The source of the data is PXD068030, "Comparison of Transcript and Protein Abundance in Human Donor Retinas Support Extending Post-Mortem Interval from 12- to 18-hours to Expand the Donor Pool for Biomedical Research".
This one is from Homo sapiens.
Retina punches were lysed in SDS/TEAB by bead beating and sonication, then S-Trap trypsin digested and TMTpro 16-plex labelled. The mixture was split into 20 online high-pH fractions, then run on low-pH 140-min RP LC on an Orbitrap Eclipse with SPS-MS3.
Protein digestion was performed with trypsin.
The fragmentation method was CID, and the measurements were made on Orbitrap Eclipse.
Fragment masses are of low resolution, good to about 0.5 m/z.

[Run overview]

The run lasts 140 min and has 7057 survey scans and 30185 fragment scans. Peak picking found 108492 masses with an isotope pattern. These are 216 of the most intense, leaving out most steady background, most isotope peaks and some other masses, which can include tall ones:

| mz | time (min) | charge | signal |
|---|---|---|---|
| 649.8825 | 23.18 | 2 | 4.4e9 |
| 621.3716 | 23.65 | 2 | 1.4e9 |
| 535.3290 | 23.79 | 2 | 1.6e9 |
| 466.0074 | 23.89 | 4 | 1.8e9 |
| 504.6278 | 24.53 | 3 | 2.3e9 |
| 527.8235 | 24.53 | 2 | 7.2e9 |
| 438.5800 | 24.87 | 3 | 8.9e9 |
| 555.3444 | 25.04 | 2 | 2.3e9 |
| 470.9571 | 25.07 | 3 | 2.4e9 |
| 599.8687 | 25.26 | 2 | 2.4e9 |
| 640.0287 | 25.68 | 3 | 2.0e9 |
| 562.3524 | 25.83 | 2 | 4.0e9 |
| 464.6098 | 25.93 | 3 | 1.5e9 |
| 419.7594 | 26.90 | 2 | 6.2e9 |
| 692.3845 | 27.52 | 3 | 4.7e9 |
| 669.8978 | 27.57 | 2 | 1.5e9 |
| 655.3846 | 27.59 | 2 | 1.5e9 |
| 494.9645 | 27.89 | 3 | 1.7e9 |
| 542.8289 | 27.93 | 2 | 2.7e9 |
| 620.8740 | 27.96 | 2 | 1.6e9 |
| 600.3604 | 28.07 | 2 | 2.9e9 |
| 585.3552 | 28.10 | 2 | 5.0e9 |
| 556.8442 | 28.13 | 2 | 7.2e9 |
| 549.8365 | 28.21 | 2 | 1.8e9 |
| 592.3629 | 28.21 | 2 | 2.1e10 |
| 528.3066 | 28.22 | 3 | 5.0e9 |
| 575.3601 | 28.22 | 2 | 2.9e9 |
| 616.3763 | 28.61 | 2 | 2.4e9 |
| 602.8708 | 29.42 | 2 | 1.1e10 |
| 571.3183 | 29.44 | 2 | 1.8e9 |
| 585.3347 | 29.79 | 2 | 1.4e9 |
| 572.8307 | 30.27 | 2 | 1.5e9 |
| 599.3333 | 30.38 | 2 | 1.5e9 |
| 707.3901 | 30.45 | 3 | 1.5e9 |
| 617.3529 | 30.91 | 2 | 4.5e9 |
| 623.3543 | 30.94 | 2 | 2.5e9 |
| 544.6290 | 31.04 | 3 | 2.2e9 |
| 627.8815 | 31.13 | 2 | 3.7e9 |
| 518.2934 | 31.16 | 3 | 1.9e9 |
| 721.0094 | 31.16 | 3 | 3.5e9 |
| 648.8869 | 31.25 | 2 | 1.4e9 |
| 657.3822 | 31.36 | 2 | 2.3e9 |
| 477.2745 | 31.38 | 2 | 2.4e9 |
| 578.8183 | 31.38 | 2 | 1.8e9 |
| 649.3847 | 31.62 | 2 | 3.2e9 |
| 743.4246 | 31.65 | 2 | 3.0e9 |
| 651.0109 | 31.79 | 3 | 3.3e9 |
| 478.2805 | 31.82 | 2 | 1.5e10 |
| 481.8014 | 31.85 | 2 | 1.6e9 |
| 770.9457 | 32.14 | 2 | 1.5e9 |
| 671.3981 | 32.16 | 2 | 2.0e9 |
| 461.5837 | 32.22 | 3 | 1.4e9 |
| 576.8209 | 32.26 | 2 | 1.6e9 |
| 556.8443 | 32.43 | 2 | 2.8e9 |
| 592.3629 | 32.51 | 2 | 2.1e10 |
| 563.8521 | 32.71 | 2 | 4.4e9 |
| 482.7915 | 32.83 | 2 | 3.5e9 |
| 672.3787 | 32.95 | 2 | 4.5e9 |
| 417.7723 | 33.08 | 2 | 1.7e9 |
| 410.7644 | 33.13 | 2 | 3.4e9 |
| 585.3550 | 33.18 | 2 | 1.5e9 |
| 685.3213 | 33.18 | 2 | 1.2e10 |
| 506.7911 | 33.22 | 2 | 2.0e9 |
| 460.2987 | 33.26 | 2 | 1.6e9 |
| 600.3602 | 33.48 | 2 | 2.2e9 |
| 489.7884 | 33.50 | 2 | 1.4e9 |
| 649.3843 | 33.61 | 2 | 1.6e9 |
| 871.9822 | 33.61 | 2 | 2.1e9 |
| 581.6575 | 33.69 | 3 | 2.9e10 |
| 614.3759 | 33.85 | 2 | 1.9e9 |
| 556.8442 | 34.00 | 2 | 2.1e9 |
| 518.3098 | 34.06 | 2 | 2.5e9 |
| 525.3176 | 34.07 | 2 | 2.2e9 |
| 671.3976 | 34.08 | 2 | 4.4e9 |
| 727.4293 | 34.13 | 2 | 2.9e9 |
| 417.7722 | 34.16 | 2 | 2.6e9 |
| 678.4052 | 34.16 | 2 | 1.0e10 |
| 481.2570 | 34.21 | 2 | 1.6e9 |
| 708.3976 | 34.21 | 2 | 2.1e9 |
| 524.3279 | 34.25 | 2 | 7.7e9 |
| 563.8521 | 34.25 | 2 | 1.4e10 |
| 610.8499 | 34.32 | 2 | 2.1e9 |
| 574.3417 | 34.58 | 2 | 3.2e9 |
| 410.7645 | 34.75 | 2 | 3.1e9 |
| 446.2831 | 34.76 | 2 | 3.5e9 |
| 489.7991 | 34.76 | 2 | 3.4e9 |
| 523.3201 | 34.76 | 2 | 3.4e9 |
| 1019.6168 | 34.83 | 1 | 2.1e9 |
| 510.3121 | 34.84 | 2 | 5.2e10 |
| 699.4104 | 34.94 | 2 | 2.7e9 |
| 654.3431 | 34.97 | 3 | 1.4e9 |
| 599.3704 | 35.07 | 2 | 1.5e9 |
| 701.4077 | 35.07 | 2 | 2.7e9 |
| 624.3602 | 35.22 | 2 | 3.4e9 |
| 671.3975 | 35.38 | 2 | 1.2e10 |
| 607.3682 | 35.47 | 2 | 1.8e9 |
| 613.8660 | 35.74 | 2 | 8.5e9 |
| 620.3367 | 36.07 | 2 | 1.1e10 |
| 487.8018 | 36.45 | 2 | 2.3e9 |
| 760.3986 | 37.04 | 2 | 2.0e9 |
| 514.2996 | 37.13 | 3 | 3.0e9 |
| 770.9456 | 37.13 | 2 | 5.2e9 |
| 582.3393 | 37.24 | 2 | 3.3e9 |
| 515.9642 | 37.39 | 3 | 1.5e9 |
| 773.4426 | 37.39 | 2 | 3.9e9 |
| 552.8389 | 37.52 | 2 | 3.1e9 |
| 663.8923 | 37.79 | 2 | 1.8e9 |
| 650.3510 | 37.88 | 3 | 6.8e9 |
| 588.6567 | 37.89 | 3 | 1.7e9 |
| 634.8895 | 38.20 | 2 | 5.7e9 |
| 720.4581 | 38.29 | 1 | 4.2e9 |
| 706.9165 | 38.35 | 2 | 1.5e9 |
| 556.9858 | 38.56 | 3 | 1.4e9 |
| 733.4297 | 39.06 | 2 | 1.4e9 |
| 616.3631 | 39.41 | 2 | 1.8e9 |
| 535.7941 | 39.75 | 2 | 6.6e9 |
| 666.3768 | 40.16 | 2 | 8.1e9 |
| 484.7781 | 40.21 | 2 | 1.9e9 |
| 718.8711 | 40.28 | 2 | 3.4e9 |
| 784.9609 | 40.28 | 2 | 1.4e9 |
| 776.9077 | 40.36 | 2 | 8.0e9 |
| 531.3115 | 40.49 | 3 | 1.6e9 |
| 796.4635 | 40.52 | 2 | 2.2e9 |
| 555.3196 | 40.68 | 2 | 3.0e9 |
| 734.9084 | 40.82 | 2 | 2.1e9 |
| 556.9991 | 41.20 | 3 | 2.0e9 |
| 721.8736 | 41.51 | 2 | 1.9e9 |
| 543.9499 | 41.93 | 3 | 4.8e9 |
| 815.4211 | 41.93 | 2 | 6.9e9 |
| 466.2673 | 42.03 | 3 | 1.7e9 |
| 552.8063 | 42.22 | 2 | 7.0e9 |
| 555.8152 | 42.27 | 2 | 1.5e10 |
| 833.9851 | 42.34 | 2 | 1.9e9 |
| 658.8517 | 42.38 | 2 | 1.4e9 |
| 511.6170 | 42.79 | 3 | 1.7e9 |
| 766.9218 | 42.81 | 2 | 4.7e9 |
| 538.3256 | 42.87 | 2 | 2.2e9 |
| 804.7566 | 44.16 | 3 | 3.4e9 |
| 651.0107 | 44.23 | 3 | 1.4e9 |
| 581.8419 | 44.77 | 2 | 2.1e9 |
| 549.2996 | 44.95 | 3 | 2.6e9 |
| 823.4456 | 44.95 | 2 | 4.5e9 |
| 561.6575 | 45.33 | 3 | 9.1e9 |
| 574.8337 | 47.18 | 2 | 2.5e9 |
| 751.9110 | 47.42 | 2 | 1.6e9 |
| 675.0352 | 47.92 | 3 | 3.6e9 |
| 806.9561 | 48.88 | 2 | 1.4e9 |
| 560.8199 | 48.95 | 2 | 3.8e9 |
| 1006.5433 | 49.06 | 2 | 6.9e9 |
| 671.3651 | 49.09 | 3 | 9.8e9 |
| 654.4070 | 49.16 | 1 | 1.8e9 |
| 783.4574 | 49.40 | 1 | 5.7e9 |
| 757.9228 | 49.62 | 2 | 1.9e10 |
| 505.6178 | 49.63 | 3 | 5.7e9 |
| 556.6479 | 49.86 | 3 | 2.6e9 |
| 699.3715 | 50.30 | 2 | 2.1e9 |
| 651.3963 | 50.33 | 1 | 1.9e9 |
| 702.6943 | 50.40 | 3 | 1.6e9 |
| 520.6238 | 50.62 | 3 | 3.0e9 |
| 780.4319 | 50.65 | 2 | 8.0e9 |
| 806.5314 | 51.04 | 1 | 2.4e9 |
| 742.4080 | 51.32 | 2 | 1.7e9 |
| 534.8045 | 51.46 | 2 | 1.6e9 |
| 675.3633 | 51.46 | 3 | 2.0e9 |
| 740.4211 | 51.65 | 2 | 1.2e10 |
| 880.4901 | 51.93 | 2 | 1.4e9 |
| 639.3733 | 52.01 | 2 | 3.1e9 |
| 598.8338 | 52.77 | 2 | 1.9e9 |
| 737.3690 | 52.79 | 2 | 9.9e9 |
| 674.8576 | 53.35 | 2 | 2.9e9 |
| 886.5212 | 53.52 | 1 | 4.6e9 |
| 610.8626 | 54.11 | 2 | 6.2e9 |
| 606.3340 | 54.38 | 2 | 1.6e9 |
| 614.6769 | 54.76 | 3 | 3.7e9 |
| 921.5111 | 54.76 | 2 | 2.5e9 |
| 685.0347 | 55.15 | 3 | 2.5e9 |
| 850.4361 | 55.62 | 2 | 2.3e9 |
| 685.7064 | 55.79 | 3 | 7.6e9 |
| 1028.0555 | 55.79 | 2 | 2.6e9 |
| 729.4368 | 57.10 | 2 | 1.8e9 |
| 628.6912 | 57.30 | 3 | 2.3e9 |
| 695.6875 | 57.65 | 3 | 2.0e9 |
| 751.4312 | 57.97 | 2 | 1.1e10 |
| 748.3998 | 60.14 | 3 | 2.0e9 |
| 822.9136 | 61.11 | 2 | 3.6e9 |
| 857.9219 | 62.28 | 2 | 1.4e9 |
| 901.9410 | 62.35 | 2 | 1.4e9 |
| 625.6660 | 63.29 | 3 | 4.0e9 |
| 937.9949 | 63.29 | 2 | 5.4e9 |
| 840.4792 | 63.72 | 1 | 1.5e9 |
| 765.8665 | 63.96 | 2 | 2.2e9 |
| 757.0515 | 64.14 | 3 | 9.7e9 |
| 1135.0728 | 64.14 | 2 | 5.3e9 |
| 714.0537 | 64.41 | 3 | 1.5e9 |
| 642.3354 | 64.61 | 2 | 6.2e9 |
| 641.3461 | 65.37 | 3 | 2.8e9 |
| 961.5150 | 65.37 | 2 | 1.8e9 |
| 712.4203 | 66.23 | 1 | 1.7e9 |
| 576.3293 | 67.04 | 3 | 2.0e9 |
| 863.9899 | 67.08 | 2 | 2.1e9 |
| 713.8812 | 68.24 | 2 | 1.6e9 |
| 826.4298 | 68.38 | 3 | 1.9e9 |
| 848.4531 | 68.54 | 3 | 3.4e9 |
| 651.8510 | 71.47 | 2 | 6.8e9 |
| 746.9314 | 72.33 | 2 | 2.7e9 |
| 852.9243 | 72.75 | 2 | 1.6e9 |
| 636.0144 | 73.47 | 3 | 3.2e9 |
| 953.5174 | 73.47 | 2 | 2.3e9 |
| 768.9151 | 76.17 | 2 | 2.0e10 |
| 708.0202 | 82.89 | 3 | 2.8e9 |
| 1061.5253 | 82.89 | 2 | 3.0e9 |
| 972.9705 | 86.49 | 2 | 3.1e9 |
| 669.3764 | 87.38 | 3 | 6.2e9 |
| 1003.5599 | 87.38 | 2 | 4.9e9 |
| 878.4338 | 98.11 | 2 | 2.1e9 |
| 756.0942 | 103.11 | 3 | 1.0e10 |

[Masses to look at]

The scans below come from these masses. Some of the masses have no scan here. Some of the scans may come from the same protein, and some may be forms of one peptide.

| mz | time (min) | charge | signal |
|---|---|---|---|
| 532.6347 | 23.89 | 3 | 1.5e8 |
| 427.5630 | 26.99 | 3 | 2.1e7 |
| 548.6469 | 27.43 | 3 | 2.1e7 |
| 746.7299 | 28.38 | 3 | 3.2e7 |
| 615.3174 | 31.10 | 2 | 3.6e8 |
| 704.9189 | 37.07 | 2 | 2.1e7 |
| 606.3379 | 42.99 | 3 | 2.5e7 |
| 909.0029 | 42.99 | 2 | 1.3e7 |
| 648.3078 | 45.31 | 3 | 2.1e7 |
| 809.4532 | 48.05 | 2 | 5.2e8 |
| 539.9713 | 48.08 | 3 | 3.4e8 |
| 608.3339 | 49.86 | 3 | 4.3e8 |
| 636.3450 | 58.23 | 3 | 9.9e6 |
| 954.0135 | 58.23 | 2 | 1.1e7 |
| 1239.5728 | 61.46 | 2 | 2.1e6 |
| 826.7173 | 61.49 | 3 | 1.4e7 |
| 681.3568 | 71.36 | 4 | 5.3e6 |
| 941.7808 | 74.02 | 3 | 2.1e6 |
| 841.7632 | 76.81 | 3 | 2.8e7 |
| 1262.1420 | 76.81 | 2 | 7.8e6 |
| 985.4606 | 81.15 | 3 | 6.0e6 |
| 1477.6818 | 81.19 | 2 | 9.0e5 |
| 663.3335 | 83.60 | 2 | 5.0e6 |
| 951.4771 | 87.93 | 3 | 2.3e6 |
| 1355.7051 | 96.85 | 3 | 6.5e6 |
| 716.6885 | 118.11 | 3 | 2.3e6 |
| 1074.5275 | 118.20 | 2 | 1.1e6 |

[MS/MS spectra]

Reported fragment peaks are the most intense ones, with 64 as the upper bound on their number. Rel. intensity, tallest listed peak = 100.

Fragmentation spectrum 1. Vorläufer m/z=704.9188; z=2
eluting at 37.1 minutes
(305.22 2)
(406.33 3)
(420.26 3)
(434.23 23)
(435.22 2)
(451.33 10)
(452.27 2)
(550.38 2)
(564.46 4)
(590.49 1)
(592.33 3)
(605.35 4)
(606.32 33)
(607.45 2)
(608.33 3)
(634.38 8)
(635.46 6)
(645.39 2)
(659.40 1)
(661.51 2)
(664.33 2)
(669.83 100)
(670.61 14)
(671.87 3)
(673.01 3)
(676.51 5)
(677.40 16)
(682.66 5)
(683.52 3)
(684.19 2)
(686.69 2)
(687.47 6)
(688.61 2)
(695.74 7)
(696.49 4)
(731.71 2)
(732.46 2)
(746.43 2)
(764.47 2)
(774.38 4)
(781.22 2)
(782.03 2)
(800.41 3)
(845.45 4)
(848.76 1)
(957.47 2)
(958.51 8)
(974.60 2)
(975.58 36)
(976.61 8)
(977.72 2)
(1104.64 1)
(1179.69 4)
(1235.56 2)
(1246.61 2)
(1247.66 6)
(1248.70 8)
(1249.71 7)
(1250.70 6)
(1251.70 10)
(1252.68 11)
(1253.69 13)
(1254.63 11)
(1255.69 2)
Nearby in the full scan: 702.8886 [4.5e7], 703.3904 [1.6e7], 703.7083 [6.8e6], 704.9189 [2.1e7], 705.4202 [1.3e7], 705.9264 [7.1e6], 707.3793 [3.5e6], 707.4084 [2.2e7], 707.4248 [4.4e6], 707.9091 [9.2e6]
Annotation:
451.33 → y1 +K[TMTpro]
564.46 → y2 +L
635.46 → y3 +A
975.58 → y6 +PNE
434.23 → b1 +[TMTpro]-E
645.39 → b3 +PN
774.38 → b4 +E
845.45 → b5 +A
406.33 → a1
435.22 → b1 13C
452.27 → y1 13C
976.61 → y6 13C
Best hit: [TMTpro]-EPNEALK[TMTpro] - probable
Protein: Protein O-mannosyl-transferase TMTC3 (TMTC3, Q6ZXV5)

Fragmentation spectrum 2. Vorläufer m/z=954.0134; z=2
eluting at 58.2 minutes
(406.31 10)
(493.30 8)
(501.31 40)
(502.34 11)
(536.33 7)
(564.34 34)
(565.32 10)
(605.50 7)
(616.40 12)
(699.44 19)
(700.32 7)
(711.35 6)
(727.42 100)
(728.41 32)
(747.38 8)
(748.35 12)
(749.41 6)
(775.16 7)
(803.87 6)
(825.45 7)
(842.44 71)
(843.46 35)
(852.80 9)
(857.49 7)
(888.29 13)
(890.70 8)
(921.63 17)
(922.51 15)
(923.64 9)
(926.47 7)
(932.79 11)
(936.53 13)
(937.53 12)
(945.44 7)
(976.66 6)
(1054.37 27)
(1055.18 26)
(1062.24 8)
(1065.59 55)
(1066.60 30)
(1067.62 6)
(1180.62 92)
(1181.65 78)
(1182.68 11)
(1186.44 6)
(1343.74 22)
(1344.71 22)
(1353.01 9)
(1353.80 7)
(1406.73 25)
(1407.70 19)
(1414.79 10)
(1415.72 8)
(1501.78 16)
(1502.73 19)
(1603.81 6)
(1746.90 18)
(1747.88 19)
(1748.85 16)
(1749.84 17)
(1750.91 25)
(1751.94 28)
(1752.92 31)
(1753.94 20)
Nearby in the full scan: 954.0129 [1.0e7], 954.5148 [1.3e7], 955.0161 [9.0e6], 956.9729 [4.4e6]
Annotation:
501.31 → y4
616.40 → y5 +D
842.44 → y7 +PE
1180.62 → y10 +PLQ
1343.74 → y11 +Y
1414.79 → y12 +A
1501.78 → y13 +S
406.31 → b1 +[TMTpro]-T
493.30 → b2 +S
564.34 → b3 +A
727.42 → b4 +Y
937.53 → b6 +PL
1065.59 → b7 +Q
1406.73 → b10 +PED
825.45 → y7-17
536.33 → a3
699.44 → a4
502.34 → y4 13C
565.32 → b3 13C
728.41 → b4 13C
843.46 → y7 13C
1181.65 → y10 13C
1344.71 → y11 13C
1407.70 → b10 13C
1415.72 → y12 13C
Best hit: [TMTpro]-TSAYPLQPEDVNLR - confident
Protein: N-acetylneuraminate-9-phosphate synthase (NANS, Q9NR45)

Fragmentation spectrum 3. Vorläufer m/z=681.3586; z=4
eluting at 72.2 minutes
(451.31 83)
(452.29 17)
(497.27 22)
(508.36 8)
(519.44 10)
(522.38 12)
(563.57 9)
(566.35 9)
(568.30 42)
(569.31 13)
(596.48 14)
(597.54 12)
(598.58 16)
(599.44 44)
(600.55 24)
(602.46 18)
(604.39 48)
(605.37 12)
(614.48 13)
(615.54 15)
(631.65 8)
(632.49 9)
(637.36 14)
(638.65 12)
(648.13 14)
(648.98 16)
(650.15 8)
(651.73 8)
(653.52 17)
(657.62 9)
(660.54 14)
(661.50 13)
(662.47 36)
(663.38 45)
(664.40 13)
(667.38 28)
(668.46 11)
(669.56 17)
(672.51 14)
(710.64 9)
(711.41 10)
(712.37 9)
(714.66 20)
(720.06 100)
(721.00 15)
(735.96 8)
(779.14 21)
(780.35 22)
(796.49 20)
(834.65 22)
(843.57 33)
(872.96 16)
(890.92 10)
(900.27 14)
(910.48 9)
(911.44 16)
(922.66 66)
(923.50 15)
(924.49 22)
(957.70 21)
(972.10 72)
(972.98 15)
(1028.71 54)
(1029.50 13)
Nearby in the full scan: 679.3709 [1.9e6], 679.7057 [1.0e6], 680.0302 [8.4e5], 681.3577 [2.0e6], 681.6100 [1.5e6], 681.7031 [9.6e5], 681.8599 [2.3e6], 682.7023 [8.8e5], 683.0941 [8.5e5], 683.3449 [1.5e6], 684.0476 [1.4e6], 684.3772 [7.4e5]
Annotation:
497.27 → y4
568.30 → y5 +A
667.38 → y6 +V
602.46 → y11^2
714.66 → y13^2 +SH
779.14 → y14^2 +E
843.57 → y15^2 +E
900.27 → y16^2 +L
957.70 → y17^2 +D
662.47 → b3 +[TMTpro]-DEL
924.49 → b5 +FD
872.96 → b12^2
922.66 → b13^2 +V
972.10 → b14^2 +V
1028.71 → b15^2 +L
569.31 → y5 13C
668.46 → y6 13C
Best hit: [TMTpro]-DELFDLEESHPQVVLVAANHR - confident
Protein: Fascin-2 (FSCN2, O14926)

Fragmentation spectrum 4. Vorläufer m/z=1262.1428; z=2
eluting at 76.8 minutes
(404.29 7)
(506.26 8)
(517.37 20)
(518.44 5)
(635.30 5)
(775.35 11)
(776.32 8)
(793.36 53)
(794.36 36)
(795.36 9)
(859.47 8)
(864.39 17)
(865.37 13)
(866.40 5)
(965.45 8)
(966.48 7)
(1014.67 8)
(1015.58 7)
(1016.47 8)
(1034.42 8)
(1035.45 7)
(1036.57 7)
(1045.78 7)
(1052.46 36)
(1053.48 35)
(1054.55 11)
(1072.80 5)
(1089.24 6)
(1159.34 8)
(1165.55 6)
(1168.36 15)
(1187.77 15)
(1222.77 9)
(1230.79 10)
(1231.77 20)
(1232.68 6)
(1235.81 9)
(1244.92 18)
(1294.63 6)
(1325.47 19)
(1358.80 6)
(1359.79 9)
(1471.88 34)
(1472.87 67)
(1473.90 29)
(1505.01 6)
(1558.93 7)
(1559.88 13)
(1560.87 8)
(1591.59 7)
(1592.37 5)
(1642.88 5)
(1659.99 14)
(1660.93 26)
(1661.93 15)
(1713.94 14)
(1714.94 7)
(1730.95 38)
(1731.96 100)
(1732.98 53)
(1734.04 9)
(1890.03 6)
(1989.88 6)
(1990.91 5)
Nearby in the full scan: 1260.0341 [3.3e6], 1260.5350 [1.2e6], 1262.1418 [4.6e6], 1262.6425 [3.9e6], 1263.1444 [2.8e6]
Annotation:
506.26 → y6
635.30 → y7 +E
793.36 → y9 +GT
864.39 → y10 +A
965.45 → y11 +T
1052.46 → y12 +S
1165.55 → y13 +I
404.29 → b1 +[TMTpro]-V
517.37 → b2 +I
1014.67 → b7
1230.79 → b9 +SE
1358.80 → b10 +Q
1471.88 → b11 +I
1558.93 → b12 +S
1659.99 → b13 +T
1730.95 → b14 +A
775.35 → y9-18
1034.42 → y12-18
1989.88 → y21-17
1642.88 → b13-17
1713.94 → b14-17
518.44 → b2 13C
966.48 → y11 13C
1714.94 → b14-17 13C
1990.91 → y21-17 13C
Best hit: [TMTpro]-VIPATDLSEQISTAGTEASGTGN - confident
Protein: Glycogen phosphorylase, liver form (PYGL, P06737)

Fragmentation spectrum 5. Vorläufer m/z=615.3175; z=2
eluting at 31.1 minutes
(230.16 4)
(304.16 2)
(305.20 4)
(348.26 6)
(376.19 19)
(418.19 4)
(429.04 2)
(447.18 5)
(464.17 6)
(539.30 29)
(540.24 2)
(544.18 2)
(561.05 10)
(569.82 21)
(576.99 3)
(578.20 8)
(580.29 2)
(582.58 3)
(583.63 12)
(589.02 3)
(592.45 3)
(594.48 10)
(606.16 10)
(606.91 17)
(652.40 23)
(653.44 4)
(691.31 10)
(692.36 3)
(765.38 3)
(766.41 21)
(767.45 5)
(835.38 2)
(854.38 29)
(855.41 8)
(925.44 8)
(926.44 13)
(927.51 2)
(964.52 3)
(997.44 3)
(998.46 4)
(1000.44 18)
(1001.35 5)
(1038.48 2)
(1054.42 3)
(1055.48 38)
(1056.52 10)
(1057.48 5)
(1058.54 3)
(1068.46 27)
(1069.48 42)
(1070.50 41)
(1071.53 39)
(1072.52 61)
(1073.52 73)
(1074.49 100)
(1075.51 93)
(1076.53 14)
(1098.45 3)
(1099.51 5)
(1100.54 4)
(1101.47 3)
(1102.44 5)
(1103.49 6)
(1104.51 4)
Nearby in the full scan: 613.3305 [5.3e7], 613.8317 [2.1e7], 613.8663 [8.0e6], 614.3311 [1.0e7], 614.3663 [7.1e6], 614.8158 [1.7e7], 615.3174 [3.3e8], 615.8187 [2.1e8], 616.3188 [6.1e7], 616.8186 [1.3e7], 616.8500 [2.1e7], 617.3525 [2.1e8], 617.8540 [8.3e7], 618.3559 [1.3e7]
Annotation:
304.16 → y2 +ER
464.17 → y3 +C[Carbamidomethyl]
578.20 → y4 +N
691.31 → y5 +L
854.38 → y6 +Y
376.19 → b1 +[TMTpro]-A
539.30 → b2 +Y
652.40 → b3 +L
766.41 → b4 +N
926.44 → b5 +C[Carbamidomethyl]
1055.48 → b6 +E
447.18 → y3-17
1038.48 → b6-17
348.26 → a1
606.16 → precursor-18^2
540.24 → b2 13C
653.44 → b3 13C
692.36 → y5 13C
767.45 → b4 13C
855.41 → y6 13C
927.51 → b5 13C
1056.52 → b6 13C
Best hit: [TMTpro]-AYLNC[Carbamidomethyl]ER - confident
Protein: Rod cGMP-specific 3',5'-cyclic phosphodiesterase subunit beta (PDE6B, P35913)

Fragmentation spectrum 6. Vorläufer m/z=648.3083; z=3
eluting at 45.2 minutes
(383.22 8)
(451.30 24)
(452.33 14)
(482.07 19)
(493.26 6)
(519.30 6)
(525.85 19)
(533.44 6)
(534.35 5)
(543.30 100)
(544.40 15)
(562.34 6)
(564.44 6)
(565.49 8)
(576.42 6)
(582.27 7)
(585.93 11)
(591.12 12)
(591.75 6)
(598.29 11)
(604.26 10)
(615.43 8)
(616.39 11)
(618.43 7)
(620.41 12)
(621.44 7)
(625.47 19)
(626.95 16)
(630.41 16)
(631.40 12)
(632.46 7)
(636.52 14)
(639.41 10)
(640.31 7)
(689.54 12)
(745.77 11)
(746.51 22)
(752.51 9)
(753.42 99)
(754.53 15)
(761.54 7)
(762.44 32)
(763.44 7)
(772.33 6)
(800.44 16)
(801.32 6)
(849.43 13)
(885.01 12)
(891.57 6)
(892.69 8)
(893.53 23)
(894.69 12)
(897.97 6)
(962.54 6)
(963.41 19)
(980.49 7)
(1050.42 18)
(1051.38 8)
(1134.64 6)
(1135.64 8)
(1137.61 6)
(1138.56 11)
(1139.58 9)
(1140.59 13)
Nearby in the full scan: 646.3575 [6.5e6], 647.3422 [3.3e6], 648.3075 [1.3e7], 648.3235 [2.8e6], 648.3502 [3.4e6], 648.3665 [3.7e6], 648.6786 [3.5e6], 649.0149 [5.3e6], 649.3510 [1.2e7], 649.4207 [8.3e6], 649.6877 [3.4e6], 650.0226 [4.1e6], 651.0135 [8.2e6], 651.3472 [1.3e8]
Annotation:
383.22 → y3 +HAR
800.44 → y6 +C[Carbamidomethyl]EQ
963.41 → y7 +Y
1050.42 → y8 +S
525.85 → y8^2
591.12 → y9^2 +M
534.35 → b3 +[TMTpro]-AAS
762.44 → b5 +DL
893.53 → b6 +M
980.49 → b7 +S
849.43 → b12^2
885.01 → b13^2 +A
493.26 → y4-18
582.27 → y9-18^2
962.54 → b7-18
763.44 → b5 13C
801.32 → y6 13C
894.69 → b6 13C
1051.38 → y8 13C
Best hit: [TMTpro]-AASDLMSYC[Carbamidomethyl]EQHAR - confident
Protein: Guanine nucleotide-binding protein G(I)/G(S)/G(O) subunit gamma-7 (GNG7, O60262)

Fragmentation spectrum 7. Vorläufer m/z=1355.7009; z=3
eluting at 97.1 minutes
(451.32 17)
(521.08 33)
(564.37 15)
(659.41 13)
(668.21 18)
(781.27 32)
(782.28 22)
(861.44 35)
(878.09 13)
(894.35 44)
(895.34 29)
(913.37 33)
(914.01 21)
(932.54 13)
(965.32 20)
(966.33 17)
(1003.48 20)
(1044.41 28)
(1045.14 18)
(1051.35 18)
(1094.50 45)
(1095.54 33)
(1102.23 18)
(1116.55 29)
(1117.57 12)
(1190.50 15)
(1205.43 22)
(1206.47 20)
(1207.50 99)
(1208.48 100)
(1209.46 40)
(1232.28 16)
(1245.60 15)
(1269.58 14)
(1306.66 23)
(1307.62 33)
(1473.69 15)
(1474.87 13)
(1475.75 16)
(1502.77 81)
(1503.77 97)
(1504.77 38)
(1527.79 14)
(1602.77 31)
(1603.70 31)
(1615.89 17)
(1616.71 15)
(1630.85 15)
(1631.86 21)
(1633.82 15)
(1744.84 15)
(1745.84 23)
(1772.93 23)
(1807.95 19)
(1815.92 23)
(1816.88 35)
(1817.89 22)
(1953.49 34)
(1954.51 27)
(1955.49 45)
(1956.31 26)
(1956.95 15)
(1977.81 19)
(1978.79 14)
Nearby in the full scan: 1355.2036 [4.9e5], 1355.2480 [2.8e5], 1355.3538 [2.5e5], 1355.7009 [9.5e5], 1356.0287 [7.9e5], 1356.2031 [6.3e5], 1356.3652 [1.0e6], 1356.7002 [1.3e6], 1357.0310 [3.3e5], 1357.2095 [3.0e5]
Annotation:
451.32 → y1 +K[TMTpro]
1527.79 → y7
878.09 → y9^2 +NI
913.37 → y10^2 +A
1044.41 → y12^2 +FD
1102.23 → y13^2 +D
1232.28 → y15^2 +ME
861.44 → b5
932.54 → b6 +A
1003.48 → b7 +A
1116.55 → b8 +I
1245.60 → b9 +E
1473.69 → b11 +EV
1977.81 → b15
1269.58 → y5 or b20^2
1602.77 → b12 or y22^2
1807.95 → b26^2 or y10-18
1117.57 → b8 13C
1474.87 → b11 13C
1978.79 → b15 13C
Best hit: [TMTpro]-SLLQDAAIEEVEMEDFDANIEEQK[TMTpro]EEK[TMTpro] - confident
Protein: YLP motif-containing protein 1 (YLPM1, P49750)

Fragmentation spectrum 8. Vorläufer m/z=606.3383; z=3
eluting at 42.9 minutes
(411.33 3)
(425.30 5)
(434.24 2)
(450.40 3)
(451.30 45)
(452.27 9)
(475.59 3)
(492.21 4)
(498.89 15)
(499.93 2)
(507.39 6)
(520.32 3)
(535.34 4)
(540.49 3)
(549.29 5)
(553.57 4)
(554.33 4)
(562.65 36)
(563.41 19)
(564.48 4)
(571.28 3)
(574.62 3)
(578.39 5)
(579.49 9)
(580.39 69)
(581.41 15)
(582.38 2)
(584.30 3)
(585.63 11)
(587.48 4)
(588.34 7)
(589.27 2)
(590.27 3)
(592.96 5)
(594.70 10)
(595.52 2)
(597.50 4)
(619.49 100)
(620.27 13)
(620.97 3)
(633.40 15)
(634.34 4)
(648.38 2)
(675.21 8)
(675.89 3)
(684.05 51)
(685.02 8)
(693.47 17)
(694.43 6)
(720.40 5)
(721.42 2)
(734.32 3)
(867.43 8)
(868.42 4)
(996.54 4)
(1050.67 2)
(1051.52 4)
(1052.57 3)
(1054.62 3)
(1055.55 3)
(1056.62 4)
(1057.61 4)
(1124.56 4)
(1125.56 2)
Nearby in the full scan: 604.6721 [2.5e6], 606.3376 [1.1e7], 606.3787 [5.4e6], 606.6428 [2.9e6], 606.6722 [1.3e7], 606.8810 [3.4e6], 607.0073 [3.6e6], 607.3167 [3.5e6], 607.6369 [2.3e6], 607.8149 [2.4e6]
Annotation:
451.30 → y1 +K[TMTpro]
580.39 → y2 +E
693.47 → y3 +L
549.29 → y6^2 +M[Oxidation]EQ
592.96 → y7^2 +S
520.32 → b2 +[TMTpro]-SQ
633.40 → b3 +I
720.40 → b4 +S
867.43 → b5 +M[Oxidation]
996.54 → b6 +E
498.89 → b6^2
1124.56 → b7 +Q
562.65 → b7^2
619.49 → b8^2 +L
684.05 → b9^2 +E
452.27 → y1 13C
581.41 → y2 13C
634.34 → b3 13C
694.43 → y3 13C
721.42 → b4 13C
868.42 → b5 13C
1125.56 → b7 13C
Best hit: [TMTpro]-SQISM[Oxidation]EQLEK[TMTpro] - confident
Protein: Carbonic anhydrase 14 (CA14, Q9ULX7)

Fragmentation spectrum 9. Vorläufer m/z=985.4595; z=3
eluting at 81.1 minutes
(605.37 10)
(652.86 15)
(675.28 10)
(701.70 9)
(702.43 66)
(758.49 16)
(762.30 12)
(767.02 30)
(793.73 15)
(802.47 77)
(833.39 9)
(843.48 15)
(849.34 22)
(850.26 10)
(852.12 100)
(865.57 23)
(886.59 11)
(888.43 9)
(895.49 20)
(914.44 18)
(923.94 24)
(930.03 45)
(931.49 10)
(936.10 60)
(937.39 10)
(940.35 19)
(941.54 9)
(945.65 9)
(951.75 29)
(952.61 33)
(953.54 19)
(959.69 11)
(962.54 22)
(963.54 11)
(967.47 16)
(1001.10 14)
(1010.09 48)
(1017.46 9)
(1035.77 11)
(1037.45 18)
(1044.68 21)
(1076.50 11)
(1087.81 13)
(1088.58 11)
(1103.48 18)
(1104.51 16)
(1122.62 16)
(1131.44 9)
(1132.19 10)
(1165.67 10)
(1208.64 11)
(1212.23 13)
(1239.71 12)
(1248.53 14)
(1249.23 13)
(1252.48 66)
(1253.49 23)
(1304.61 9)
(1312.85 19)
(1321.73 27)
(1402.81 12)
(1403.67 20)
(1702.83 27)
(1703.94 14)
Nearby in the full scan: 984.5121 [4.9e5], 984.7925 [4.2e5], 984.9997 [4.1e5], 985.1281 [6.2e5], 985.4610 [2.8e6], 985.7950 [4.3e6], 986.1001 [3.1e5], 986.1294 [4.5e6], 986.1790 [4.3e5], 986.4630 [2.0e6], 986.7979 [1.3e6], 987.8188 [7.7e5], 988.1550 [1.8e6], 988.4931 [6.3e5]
Annotation:
675.28 → y5
762.30 → y6 +S
849.34 → y7 +S
1037.45 → y9 +TS
1252.48 → y11 +SQ
605.37 → b3 +[TMTpro]-NSV
962.54 → b6 +DEL
1076.50 → b7 +N
1304.61 → b9 +NN
1403.67 → b10 +V
767.02 → b11^2 +E
802.47 → b12^2 +A
1702.83 → b13 +V
852.12 → b13^2
895.49 → b14^2 +S
959.69 → b15^2 +Q
1010.09 → b16^2 +T
1321.73 → b22^2
886.59 → b14-18^2
1001.10 → b16-18^2
1248.53 → b21-18^2
702.43 → b10^2 or b4-18
1044.68 → b17-18^2 or y19-18^2
850.26 → y7 13C
963.54 → b6 13C
1253.49 → y11 13C
1703.94 → b13 13C
Best hit: [TMTpro]-NSVDELNNNVEAVSQTSSSSFQYM - confident
Protein: Fibrinogen beta chain (FGB, P02675)

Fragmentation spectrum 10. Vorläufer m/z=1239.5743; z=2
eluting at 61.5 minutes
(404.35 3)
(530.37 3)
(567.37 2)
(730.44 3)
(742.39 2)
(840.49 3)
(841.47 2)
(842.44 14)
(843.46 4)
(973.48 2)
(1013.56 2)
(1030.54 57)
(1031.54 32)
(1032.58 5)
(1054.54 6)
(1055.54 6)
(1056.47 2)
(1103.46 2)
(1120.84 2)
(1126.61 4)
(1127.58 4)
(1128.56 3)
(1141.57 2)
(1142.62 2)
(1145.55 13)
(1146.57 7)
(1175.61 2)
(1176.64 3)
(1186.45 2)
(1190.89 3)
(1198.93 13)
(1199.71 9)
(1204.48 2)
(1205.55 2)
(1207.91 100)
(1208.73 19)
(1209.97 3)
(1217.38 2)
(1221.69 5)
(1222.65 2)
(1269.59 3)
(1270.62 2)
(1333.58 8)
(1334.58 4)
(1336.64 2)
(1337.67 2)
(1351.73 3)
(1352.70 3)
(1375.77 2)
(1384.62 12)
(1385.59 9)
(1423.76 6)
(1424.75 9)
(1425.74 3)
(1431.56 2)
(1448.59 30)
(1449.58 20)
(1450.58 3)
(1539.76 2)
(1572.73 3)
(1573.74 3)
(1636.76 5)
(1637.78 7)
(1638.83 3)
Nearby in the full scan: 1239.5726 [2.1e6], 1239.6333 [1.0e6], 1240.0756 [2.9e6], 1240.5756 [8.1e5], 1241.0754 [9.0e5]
Annotation:
530.37 → y4
730.44 → y6 +TV
973.48 → y8 +GW
1030.54 → y9 +G
1145.55 → y10 +N[Deamidated]
1375.77 → y12 +TE
1636.76 → y14 +M[Oxidation]N
404.35 → b1 +[TMTpro]-V
567.37 → b2 +Y
842.44 → b4 +C[Carbamidomethyl]D
1103.46 → b6 +M[Oxidation]N
1204.48 → b7 +T
1333.58 → b8 +E
1448.59 → b9 +N[Deamidated]
1013.56 → y9-17
1127.58 → y10-18
1186.45 → b7-18
1431.56 → b9-17
1176.64 → a7
843.46 → b4 13C
1031.54 → y9 13C
1146.57 → y10 13C
1205.55 → b7 13C
1334.58 → b8 13C
1449.58 → b9 13C
Best hit: [TMTpro]-VYC[Carbamidomethyl]DM[Oxidation]NTEN[Deamidated]GGWTVIQNR - confident
Protein: Fibrinogen beta chain (FGB, P02675)

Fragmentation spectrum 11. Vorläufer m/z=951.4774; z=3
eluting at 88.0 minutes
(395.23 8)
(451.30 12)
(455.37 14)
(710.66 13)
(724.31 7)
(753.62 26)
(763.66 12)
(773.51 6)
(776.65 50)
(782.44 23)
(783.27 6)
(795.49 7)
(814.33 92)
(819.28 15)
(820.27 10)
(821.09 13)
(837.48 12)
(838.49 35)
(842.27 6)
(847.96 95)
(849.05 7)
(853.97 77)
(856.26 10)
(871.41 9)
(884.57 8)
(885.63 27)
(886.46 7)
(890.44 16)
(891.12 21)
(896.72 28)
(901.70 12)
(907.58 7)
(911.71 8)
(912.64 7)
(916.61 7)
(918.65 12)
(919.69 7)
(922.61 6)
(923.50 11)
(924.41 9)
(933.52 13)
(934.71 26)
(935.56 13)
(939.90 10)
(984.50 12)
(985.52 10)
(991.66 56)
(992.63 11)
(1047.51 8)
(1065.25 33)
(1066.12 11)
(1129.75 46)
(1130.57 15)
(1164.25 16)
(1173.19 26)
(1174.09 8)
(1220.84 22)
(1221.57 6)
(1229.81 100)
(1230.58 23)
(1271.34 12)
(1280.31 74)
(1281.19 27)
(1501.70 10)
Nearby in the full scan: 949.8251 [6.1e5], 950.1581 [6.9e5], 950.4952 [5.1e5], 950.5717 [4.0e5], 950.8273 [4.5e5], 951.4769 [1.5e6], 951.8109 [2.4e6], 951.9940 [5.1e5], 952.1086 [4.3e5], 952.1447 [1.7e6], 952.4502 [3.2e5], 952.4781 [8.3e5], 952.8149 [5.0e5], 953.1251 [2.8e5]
Annotation:
395.23 → y3 +TQF
724.31 → y6 +ESL
871.41 → y7 +M[Oxidation]
984.50 → y8 +L
455.37 → b3^2 +[TMTpro]-DGK[TMTpro]
763.66 → b8^2
821.09 → b9^2 +D
885.63 → b10^2 +E
991.66 → b12^2 +VL
1065.25 → b13^2 +M[Oxidation]
1129.75 → b14^2 +E
1173.19 → b15^2 +S
1229.81 → b16^2 +L
1280.31 → b17^2 +T
1164.25 → b15-18^2
1220.84 → b16-18^2
1271.34 → b17-18^2
985.52 → y8 13C
Best hit: [TMTpro]-DGK[TMTpro]PFDEQDEVLM[Oxidation]ESLTQF - confident
Protein: Rod cGMP-specific 3',5'-cyclic phosphodiesterase subunit beta (PDE6B, P35913)

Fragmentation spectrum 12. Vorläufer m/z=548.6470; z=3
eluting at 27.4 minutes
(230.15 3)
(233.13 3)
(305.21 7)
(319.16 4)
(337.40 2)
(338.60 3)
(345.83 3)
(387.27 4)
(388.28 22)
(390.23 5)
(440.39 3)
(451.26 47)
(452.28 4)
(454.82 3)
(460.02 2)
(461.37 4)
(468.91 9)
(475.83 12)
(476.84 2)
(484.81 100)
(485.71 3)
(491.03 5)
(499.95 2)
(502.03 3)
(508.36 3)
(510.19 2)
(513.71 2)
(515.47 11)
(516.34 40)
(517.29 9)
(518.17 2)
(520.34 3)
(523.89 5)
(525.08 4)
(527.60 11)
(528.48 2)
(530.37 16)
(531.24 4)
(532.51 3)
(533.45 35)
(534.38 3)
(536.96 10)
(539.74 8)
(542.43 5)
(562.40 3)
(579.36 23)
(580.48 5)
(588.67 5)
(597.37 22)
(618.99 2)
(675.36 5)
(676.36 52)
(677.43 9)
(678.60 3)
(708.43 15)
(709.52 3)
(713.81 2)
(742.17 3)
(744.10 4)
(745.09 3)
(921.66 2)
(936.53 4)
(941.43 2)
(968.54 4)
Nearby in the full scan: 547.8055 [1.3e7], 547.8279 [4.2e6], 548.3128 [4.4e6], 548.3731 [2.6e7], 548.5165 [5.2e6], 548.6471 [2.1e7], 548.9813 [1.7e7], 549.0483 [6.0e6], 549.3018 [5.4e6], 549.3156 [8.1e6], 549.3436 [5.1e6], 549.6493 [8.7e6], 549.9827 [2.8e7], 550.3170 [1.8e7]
Annotation:
451.26 → y1 +K[TMTpro]
579.36 → y2 +Q
708.43 → y3 +E
968.54 → y5 +PY
484.81 → y5^2
676.36 → b3 +DK[TMTpro]Q
387.27 → b4^2 +P
936.53 → b5 +Y
468.91 → b5^2
533.45 → b6^2 +E
597.37 → b7^2 +Q
475.83 → y5-18^2
539.74 → y6-18^2
530.37 → b2-18
520.34 → a2
452.28 → y1 13C
580.48 → y2 13C
677.43 → b3 13C
709.52 → y3 13C
Best hit: DK[TMTpro]QPYEQK[TMTpro] - confident
Protein: High mobility group protein B2 (HMGB2, P26583)

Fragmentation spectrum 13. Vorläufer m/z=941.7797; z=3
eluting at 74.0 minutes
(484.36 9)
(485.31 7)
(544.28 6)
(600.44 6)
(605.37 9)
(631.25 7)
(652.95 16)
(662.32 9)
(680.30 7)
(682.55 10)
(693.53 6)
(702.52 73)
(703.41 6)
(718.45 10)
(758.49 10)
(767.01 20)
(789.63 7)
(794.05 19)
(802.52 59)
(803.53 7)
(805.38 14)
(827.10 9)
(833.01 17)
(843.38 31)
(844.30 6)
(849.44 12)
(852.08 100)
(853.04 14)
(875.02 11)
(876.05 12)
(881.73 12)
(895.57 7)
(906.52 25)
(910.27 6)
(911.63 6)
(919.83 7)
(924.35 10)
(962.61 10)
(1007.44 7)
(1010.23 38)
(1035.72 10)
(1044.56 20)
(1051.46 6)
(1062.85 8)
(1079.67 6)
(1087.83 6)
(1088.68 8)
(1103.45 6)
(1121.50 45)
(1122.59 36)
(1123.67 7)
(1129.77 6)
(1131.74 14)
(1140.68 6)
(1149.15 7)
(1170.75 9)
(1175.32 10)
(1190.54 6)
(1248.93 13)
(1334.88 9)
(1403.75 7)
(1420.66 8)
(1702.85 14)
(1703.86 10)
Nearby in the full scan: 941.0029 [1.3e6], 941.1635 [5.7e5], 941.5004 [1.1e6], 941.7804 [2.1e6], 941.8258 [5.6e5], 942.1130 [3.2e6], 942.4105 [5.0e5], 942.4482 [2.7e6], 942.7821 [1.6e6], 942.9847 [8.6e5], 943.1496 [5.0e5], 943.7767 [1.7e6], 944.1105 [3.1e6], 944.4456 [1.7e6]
Relative to scan 9, this peptide measures about 131.04 Da lighter. The peaks in common include scan 9's b6, b10, b11^2, b12^2, b13, b13^2, b14^2 and b16^2. Shifted by that mass: that scan's y5 to 544.28 (y4 here), y6 to 631.25 (y5 here), y7 to 718.45 (y6 here), y9 to 906.52 (y8 here), y11 to 1121.50 (y10 here).
Annotation:
544.28 → y4
631.25 → y5 +S
718.45 → y6 +S
805.38 → y7 +S
906.52 → y8 +T
1121.50 → y10 +SQ
1420.66 → y13 +EAV
605.37 → b3 +[TMTpro]-NSV
849.44 → b5 +DE
962.61 → b6 +L
1190.54 → b8 +NN
652.95 → b9^2 +N
1403.75 → b10 +V
767.01 → b11^2 +E
802.52 → b12^2 +A
1702.85 → b13 +V
852.08 → b13^2
895.57 → b14^2 +S
1010.23 → b16^2 +QT
1140.68 → b19^2 +SSS
1103.45 → y10-18
1044.56 → b17-18^2
1131.74 → b19-18^2
1175.32 → b20-18^2
702.52 → b10^2 or b4-18
1122.59 → y10 13C
1703.86 → b13 13C
Best hit: [TMTpro]-NSVDELNNNVEAVSQTSSSSFQY - confident
Protein: Fibrinogen beta chain (FGB, P02675)

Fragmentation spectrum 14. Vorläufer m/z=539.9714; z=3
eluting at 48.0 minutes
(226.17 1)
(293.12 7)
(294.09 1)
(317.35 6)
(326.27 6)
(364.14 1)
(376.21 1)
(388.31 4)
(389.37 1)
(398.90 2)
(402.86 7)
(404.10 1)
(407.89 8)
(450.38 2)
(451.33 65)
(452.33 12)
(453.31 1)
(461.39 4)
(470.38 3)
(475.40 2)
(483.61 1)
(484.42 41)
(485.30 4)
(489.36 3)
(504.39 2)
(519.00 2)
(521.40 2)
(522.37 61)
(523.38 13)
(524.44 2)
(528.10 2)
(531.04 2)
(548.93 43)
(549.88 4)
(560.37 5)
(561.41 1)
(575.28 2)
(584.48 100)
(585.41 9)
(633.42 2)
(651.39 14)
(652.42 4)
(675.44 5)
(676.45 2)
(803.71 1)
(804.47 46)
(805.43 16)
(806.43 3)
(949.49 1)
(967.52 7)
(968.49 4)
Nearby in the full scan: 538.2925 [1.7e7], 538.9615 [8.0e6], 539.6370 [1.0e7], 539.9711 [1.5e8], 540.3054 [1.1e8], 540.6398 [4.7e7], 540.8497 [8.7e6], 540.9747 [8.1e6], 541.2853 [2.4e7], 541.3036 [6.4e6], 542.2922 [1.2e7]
Annotation:
451.33 → y1 +K[TMTpro]
522.37 → y2 +A
651.39 → y3 +E
326.27 → y3^2
407.89 → y4^2 +Y
489.36 → b2 +[TMTpro]-AL
560.37 → b3 +A
675.44 → b4 +D
804.47 → b5 +E
402.86 → b5^2
967.52 → b6 +Y
484.42 → b6^2
548.93 → b7^2 +E
584.48 → b8^2 +A
633.42 → y3-18
398.90 → y4-18^2
475.40 → b6-18^2
461.39 → a2
452.33 → y1 13C
523.38 → y2 13C
561.41 → b3 13C
652.42 → y3 13C
676.45 → b4 13C
805.43 → b5 13C
968.49 → b6 13C
Best hit: [TMTpro]-ALADEYEAK[TMTpro] - confident
Protein: Rod cGMP-specific 3',5'-cyclic phosphodiesterase subunit beta (PDE6B, P35913)

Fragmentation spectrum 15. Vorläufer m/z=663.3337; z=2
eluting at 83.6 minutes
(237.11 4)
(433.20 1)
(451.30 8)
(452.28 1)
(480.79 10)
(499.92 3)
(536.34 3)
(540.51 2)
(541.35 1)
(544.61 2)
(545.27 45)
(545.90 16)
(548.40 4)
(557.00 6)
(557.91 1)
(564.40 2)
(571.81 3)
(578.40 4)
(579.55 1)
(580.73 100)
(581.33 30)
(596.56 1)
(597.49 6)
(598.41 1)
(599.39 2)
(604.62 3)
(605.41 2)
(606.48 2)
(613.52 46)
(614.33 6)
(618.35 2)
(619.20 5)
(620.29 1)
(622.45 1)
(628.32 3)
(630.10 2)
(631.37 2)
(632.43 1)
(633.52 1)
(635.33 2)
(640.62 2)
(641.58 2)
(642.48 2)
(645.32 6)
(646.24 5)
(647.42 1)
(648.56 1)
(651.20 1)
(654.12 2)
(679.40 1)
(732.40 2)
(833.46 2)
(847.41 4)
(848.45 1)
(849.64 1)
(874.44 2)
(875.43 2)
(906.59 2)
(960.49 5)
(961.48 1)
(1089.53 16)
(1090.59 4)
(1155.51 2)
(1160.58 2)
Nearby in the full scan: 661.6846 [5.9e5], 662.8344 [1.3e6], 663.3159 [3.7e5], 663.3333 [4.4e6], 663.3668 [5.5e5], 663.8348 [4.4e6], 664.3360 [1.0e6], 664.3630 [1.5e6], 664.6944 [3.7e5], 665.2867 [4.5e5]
Annotation:
237.11 → y2 +AF
631.37 → b2 +[TMTpro]-YY
847.41 → b4 +TD
960.49 → b5 +L
1089.53 → b6 +E
1160.58 → b7 +A
613.52 → b2-18
614.33 → b2-18 13C
848.45 → b4 13C
961.48 → b5 13C
1090.59 → b6 13C
Best hit: [TMTpro]-YYTDLEAF - confident
Protein: Rod cGMP-specific 3',5'-cyclic phosphodiesterase subunit beta (PDE6B, P35913) (or a close relative)

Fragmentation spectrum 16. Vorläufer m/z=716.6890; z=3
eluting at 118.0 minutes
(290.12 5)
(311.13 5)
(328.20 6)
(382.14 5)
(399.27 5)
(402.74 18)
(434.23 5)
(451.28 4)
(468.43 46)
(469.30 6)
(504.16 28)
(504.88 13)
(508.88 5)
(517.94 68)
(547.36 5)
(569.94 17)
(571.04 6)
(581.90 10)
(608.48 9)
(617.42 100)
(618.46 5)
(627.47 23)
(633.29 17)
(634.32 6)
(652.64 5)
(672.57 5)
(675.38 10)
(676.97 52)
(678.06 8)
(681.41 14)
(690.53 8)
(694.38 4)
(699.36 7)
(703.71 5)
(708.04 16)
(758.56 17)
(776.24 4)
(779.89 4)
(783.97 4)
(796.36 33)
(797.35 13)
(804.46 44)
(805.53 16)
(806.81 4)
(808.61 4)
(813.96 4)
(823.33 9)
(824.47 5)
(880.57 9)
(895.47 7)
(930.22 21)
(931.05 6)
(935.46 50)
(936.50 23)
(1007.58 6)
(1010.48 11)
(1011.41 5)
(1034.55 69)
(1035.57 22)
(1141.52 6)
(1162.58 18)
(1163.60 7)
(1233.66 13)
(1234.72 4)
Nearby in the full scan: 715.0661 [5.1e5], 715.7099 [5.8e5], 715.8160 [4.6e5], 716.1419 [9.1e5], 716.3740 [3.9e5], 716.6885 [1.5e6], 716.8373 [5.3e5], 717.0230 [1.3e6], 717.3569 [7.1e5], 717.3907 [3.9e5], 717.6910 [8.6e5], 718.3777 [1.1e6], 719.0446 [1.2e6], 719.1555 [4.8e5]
Annotation:
290.12 → y2 +DR
633.29 → y5 +DEV
796.36 → y6 +Y
895.47 → y7 +V
1010.48 → y8 +D
1141.52 → y9 +M
694.38 → b3 +[TMTpro]-LFE
823.33 → b4 +E
1007.58 → b6 +LA
569.94 → b7^2 +M
627.47 → b8^2 +D
676.97 → b9^2 +V
758.56 → b10^2 +Y
880.57 → b12^2 +DE
930.22 → b13^2 +V
547.36 → b2-18
634.32 → y5 13C
797.35 → y6 13C
824.47 → b4 13C
1011.41 → y8 13C
Best hit: [TMTpro]-LFEELAMDVYDEVDR - confident
Protein: ARF GTPase-activating protein GIT1 (GIT1, Q9Y2X7) (or a close relative)

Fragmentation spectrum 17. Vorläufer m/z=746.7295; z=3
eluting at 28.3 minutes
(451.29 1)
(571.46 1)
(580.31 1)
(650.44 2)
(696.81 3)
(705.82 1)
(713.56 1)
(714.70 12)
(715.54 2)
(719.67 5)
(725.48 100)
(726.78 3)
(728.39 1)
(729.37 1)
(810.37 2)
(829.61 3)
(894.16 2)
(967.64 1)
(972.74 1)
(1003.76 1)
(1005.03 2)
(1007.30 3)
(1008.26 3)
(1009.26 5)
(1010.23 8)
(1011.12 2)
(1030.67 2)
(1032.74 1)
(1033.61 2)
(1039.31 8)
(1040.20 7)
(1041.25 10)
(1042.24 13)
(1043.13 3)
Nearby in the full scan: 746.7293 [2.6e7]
Annotation:
650.44 → y6^2
714.70 → y7^2 +E
829.61 → y9^2 +ND
894.16 → y10^2 +E
810.37 → b4
Best hit: [TMTpro]-M[Oxidation]ENDESAK[TMTpro]EEK[TMTpro] - probable
Protein: Myelin expression factor 2 (MYEF2, Q9P2K5)

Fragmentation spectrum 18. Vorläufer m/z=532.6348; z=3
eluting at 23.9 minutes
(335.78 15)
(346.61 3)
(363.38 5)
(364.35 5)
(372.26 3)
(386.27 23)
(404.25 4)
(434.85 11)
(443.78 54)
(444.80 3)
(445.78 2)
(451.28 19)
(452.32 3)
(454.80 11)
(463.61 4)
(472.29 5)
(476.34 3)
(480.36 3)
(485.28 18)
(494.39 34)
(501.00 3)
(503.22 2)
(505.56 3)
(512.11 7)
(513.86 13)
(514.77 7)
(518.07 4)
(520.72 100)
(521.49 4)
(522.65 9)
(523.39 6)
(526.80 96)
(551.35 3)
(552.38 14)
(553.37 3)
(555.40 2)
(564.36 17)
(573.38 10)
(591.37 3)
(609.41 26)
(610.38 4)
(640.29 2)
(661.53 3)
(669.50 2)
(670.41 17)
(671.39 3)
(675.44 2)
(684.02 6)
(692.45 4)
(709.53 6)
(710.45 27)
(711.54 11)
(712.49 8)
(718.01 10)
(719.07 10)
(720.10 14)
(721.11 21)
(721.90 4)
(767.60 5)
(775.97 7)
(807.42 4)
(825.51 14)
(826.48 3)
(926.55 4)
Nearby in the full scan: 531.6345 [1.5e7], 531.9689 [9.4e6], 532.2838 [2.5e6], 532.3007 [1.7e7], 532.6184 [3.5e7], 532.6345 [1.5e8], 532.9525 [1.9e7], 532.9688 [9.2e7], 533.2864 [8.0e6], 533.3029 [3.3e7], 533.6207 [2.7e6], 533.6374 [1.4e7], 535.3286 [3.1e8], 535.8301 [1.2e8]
Annotation:
451.28 → y1 +K[TMTpro]
552.38 → y2 +T
609.41 → y3 +G
710.45 → y4 +T
825.51 → y5 +N[Deamidated]
926.55 → y6 +T
404.25 → b1 +[TMTpro]-V
670.41 → b3 +EH
335.78 → b3^2
386.27 → b4^2 +T
443.78 → b5^2 +N[Deamidated]
494.39 → b6^2 +T
522.65 → b7^2 +G
573.38 → b8^2 +T
591.37 → y3-18
692.45 → y4-18
454.80 → y6-18^2
434.85 → b5-18^2
485.28 → b6-18^2
513.86 → b7-18^2
564.36 → b8-18^2
526.80 → precursor-18^3
452.32 → y1 13C
553.37 → y2 13C
610.38 → y3 13C
671.39 → b3 13C
711.54 → y4 13C
826.48 → y5 13C
Best hit: [TMTpro]-VEHTN[Deamidated]TGTK[TMTpro] - confident
Protein: Glycogen phosphorylase, liver form (PYGL, P06737)

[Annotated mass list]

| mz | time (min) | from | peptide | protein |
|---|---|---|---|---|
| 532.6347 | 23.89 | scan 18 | [TMTpro]-VEHTN[Deamidated]TGTK[TMTpro] | PYGL |
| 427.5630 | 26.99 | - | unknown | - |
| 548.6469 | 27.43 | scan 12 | DK[TMTpro]QPYEQK[TMTpro] | HMGB2 |
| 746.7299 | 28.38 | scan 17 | [TMTpro]-M[Oxidation]ENDESAK[TMTpro]EEK[TMTpro] | MYEF2 |
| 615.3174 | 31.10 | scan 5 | [TMTpro]-AYLNC[Carbamidomethyl]ER | PDE6B |
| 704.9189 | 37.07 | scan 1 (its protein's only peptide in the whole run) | [TMTpro]-EPNEALK[TMTpro] | TMTC3 (rests on one peptide) |
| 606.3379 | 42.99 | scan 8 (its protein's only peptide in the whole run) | [TMTpro]-SQISM[Oxidation]EQLEK[TMTpro] | CA14 (rests on one peptide) |
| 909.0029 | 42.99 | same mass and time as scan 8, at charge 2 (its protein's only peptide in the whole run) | [TMTpro]-SQISM[Oxidation]EQLEK[TMTpro] | CA14 (rests on one peptide) |
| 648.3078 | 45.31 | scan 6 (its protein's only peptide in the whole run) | [TMTpro]-AASDLMSYC[Carbamidomethyl]EQHAR | GNG7 (rests on one peptide) |
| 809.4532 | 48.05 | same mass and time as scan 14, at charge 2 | [TMTpro]-ALADEYEAK[TMTpro] | PDE6B |
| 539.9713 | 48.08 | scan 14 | [TMTpro]-ALADEYEAK[TMTpro] | PDE6B |
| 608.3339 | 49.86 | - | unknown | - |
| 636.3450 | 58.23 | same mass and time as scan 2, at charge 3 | [TMTpro]-TSAYPLQPEDVNLR | NANS |
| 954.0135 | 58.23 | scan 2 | [TMTpro]-TSAYPLQPEDVNLR | NANS |
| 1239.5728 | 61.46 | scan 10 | [TMTpro]-VYC[Carbamidomethyl]DM[Oxidation]NTEN[Deamidated]GGWTVIQNR | FGB |
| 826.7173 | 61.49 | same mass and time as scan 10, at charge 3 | [TMTpro]-VYC[Carbamidomethyl]DM[Oxidation]NTEN[Deamidated]GGWTVIQNR | FGB |
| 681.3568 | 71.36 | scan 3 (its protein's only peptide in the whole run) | [TMTpro]-DELFDLEESHPQVVLVAANHR | FSCN2 (rests on one peptide) |
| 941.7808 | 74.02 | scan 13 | [TMTpro]-NSVDELNNNVEAVSQTSSSSFQY | FGB |
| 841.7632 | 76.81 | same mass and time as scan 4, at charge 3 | [TMTpro]-VIPATDLSEQISTAGTEASGTGN | PYGL |
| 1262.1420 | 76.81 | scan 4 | [TMTpro]-VIPATDLSEQISTAGTEASGTGN | PYGL |
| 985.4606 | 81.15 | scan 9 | [TMTpro]-NSVDELNNNVEAVSQTSSSSFQYM | FGB |
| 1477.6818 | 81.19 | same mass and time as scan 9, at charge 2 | [TMTpro]-NSVDELNNNVEAVSQTSSSSFQYM | FGB |
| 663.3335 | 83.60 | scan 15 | [TMTpro]-YYTDLEAF | PDE6B (or a close relative) |
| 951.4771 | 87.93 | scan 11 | [TMTpro]-DGK[TMTpro]PFDEQDEVLM[Oxidation]ESLTQF | PDE6B |
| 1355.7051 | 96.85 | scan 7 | [TMTpro]-SLLQDAAIEEVEMEDFDANIEEQK[TMTpro]EEK[TMTpro] | YLPM1 |
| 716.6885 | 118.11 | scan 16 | [TMTpro]-LFEELAMDVYDEVDR | GIT1 (or a close relative) |
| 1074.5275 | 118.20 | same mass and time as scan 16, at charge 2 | [TMTpro]-LFEELAMDVYDEVDR | GIT1 (or a close relative) |

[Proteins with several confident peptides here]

- Scans 4 and 18: 2 peptides of Glycogen phosphorylase, liver form (PYGL, P06737). These scans cover residues 207-215 and 657-679 of its 847 residues.
- Scans 5, 11, 14 and 15: 4 peptides of Rod cGMP-specific 3',5'-cyclic phosphodiesterase subunit beta (PDE6B, P35913). These scans cover residues 266-272, 406-424, 581-588 and 809-817 of its 854 residues. 1 of the peptides could also come from a close relative.
- Scans 9, 10 and 13: 3 peptides of Fibrinogen beta chain (FGB, P02675). These scans cover residues 125-148 and 268-285 of its 491 residues.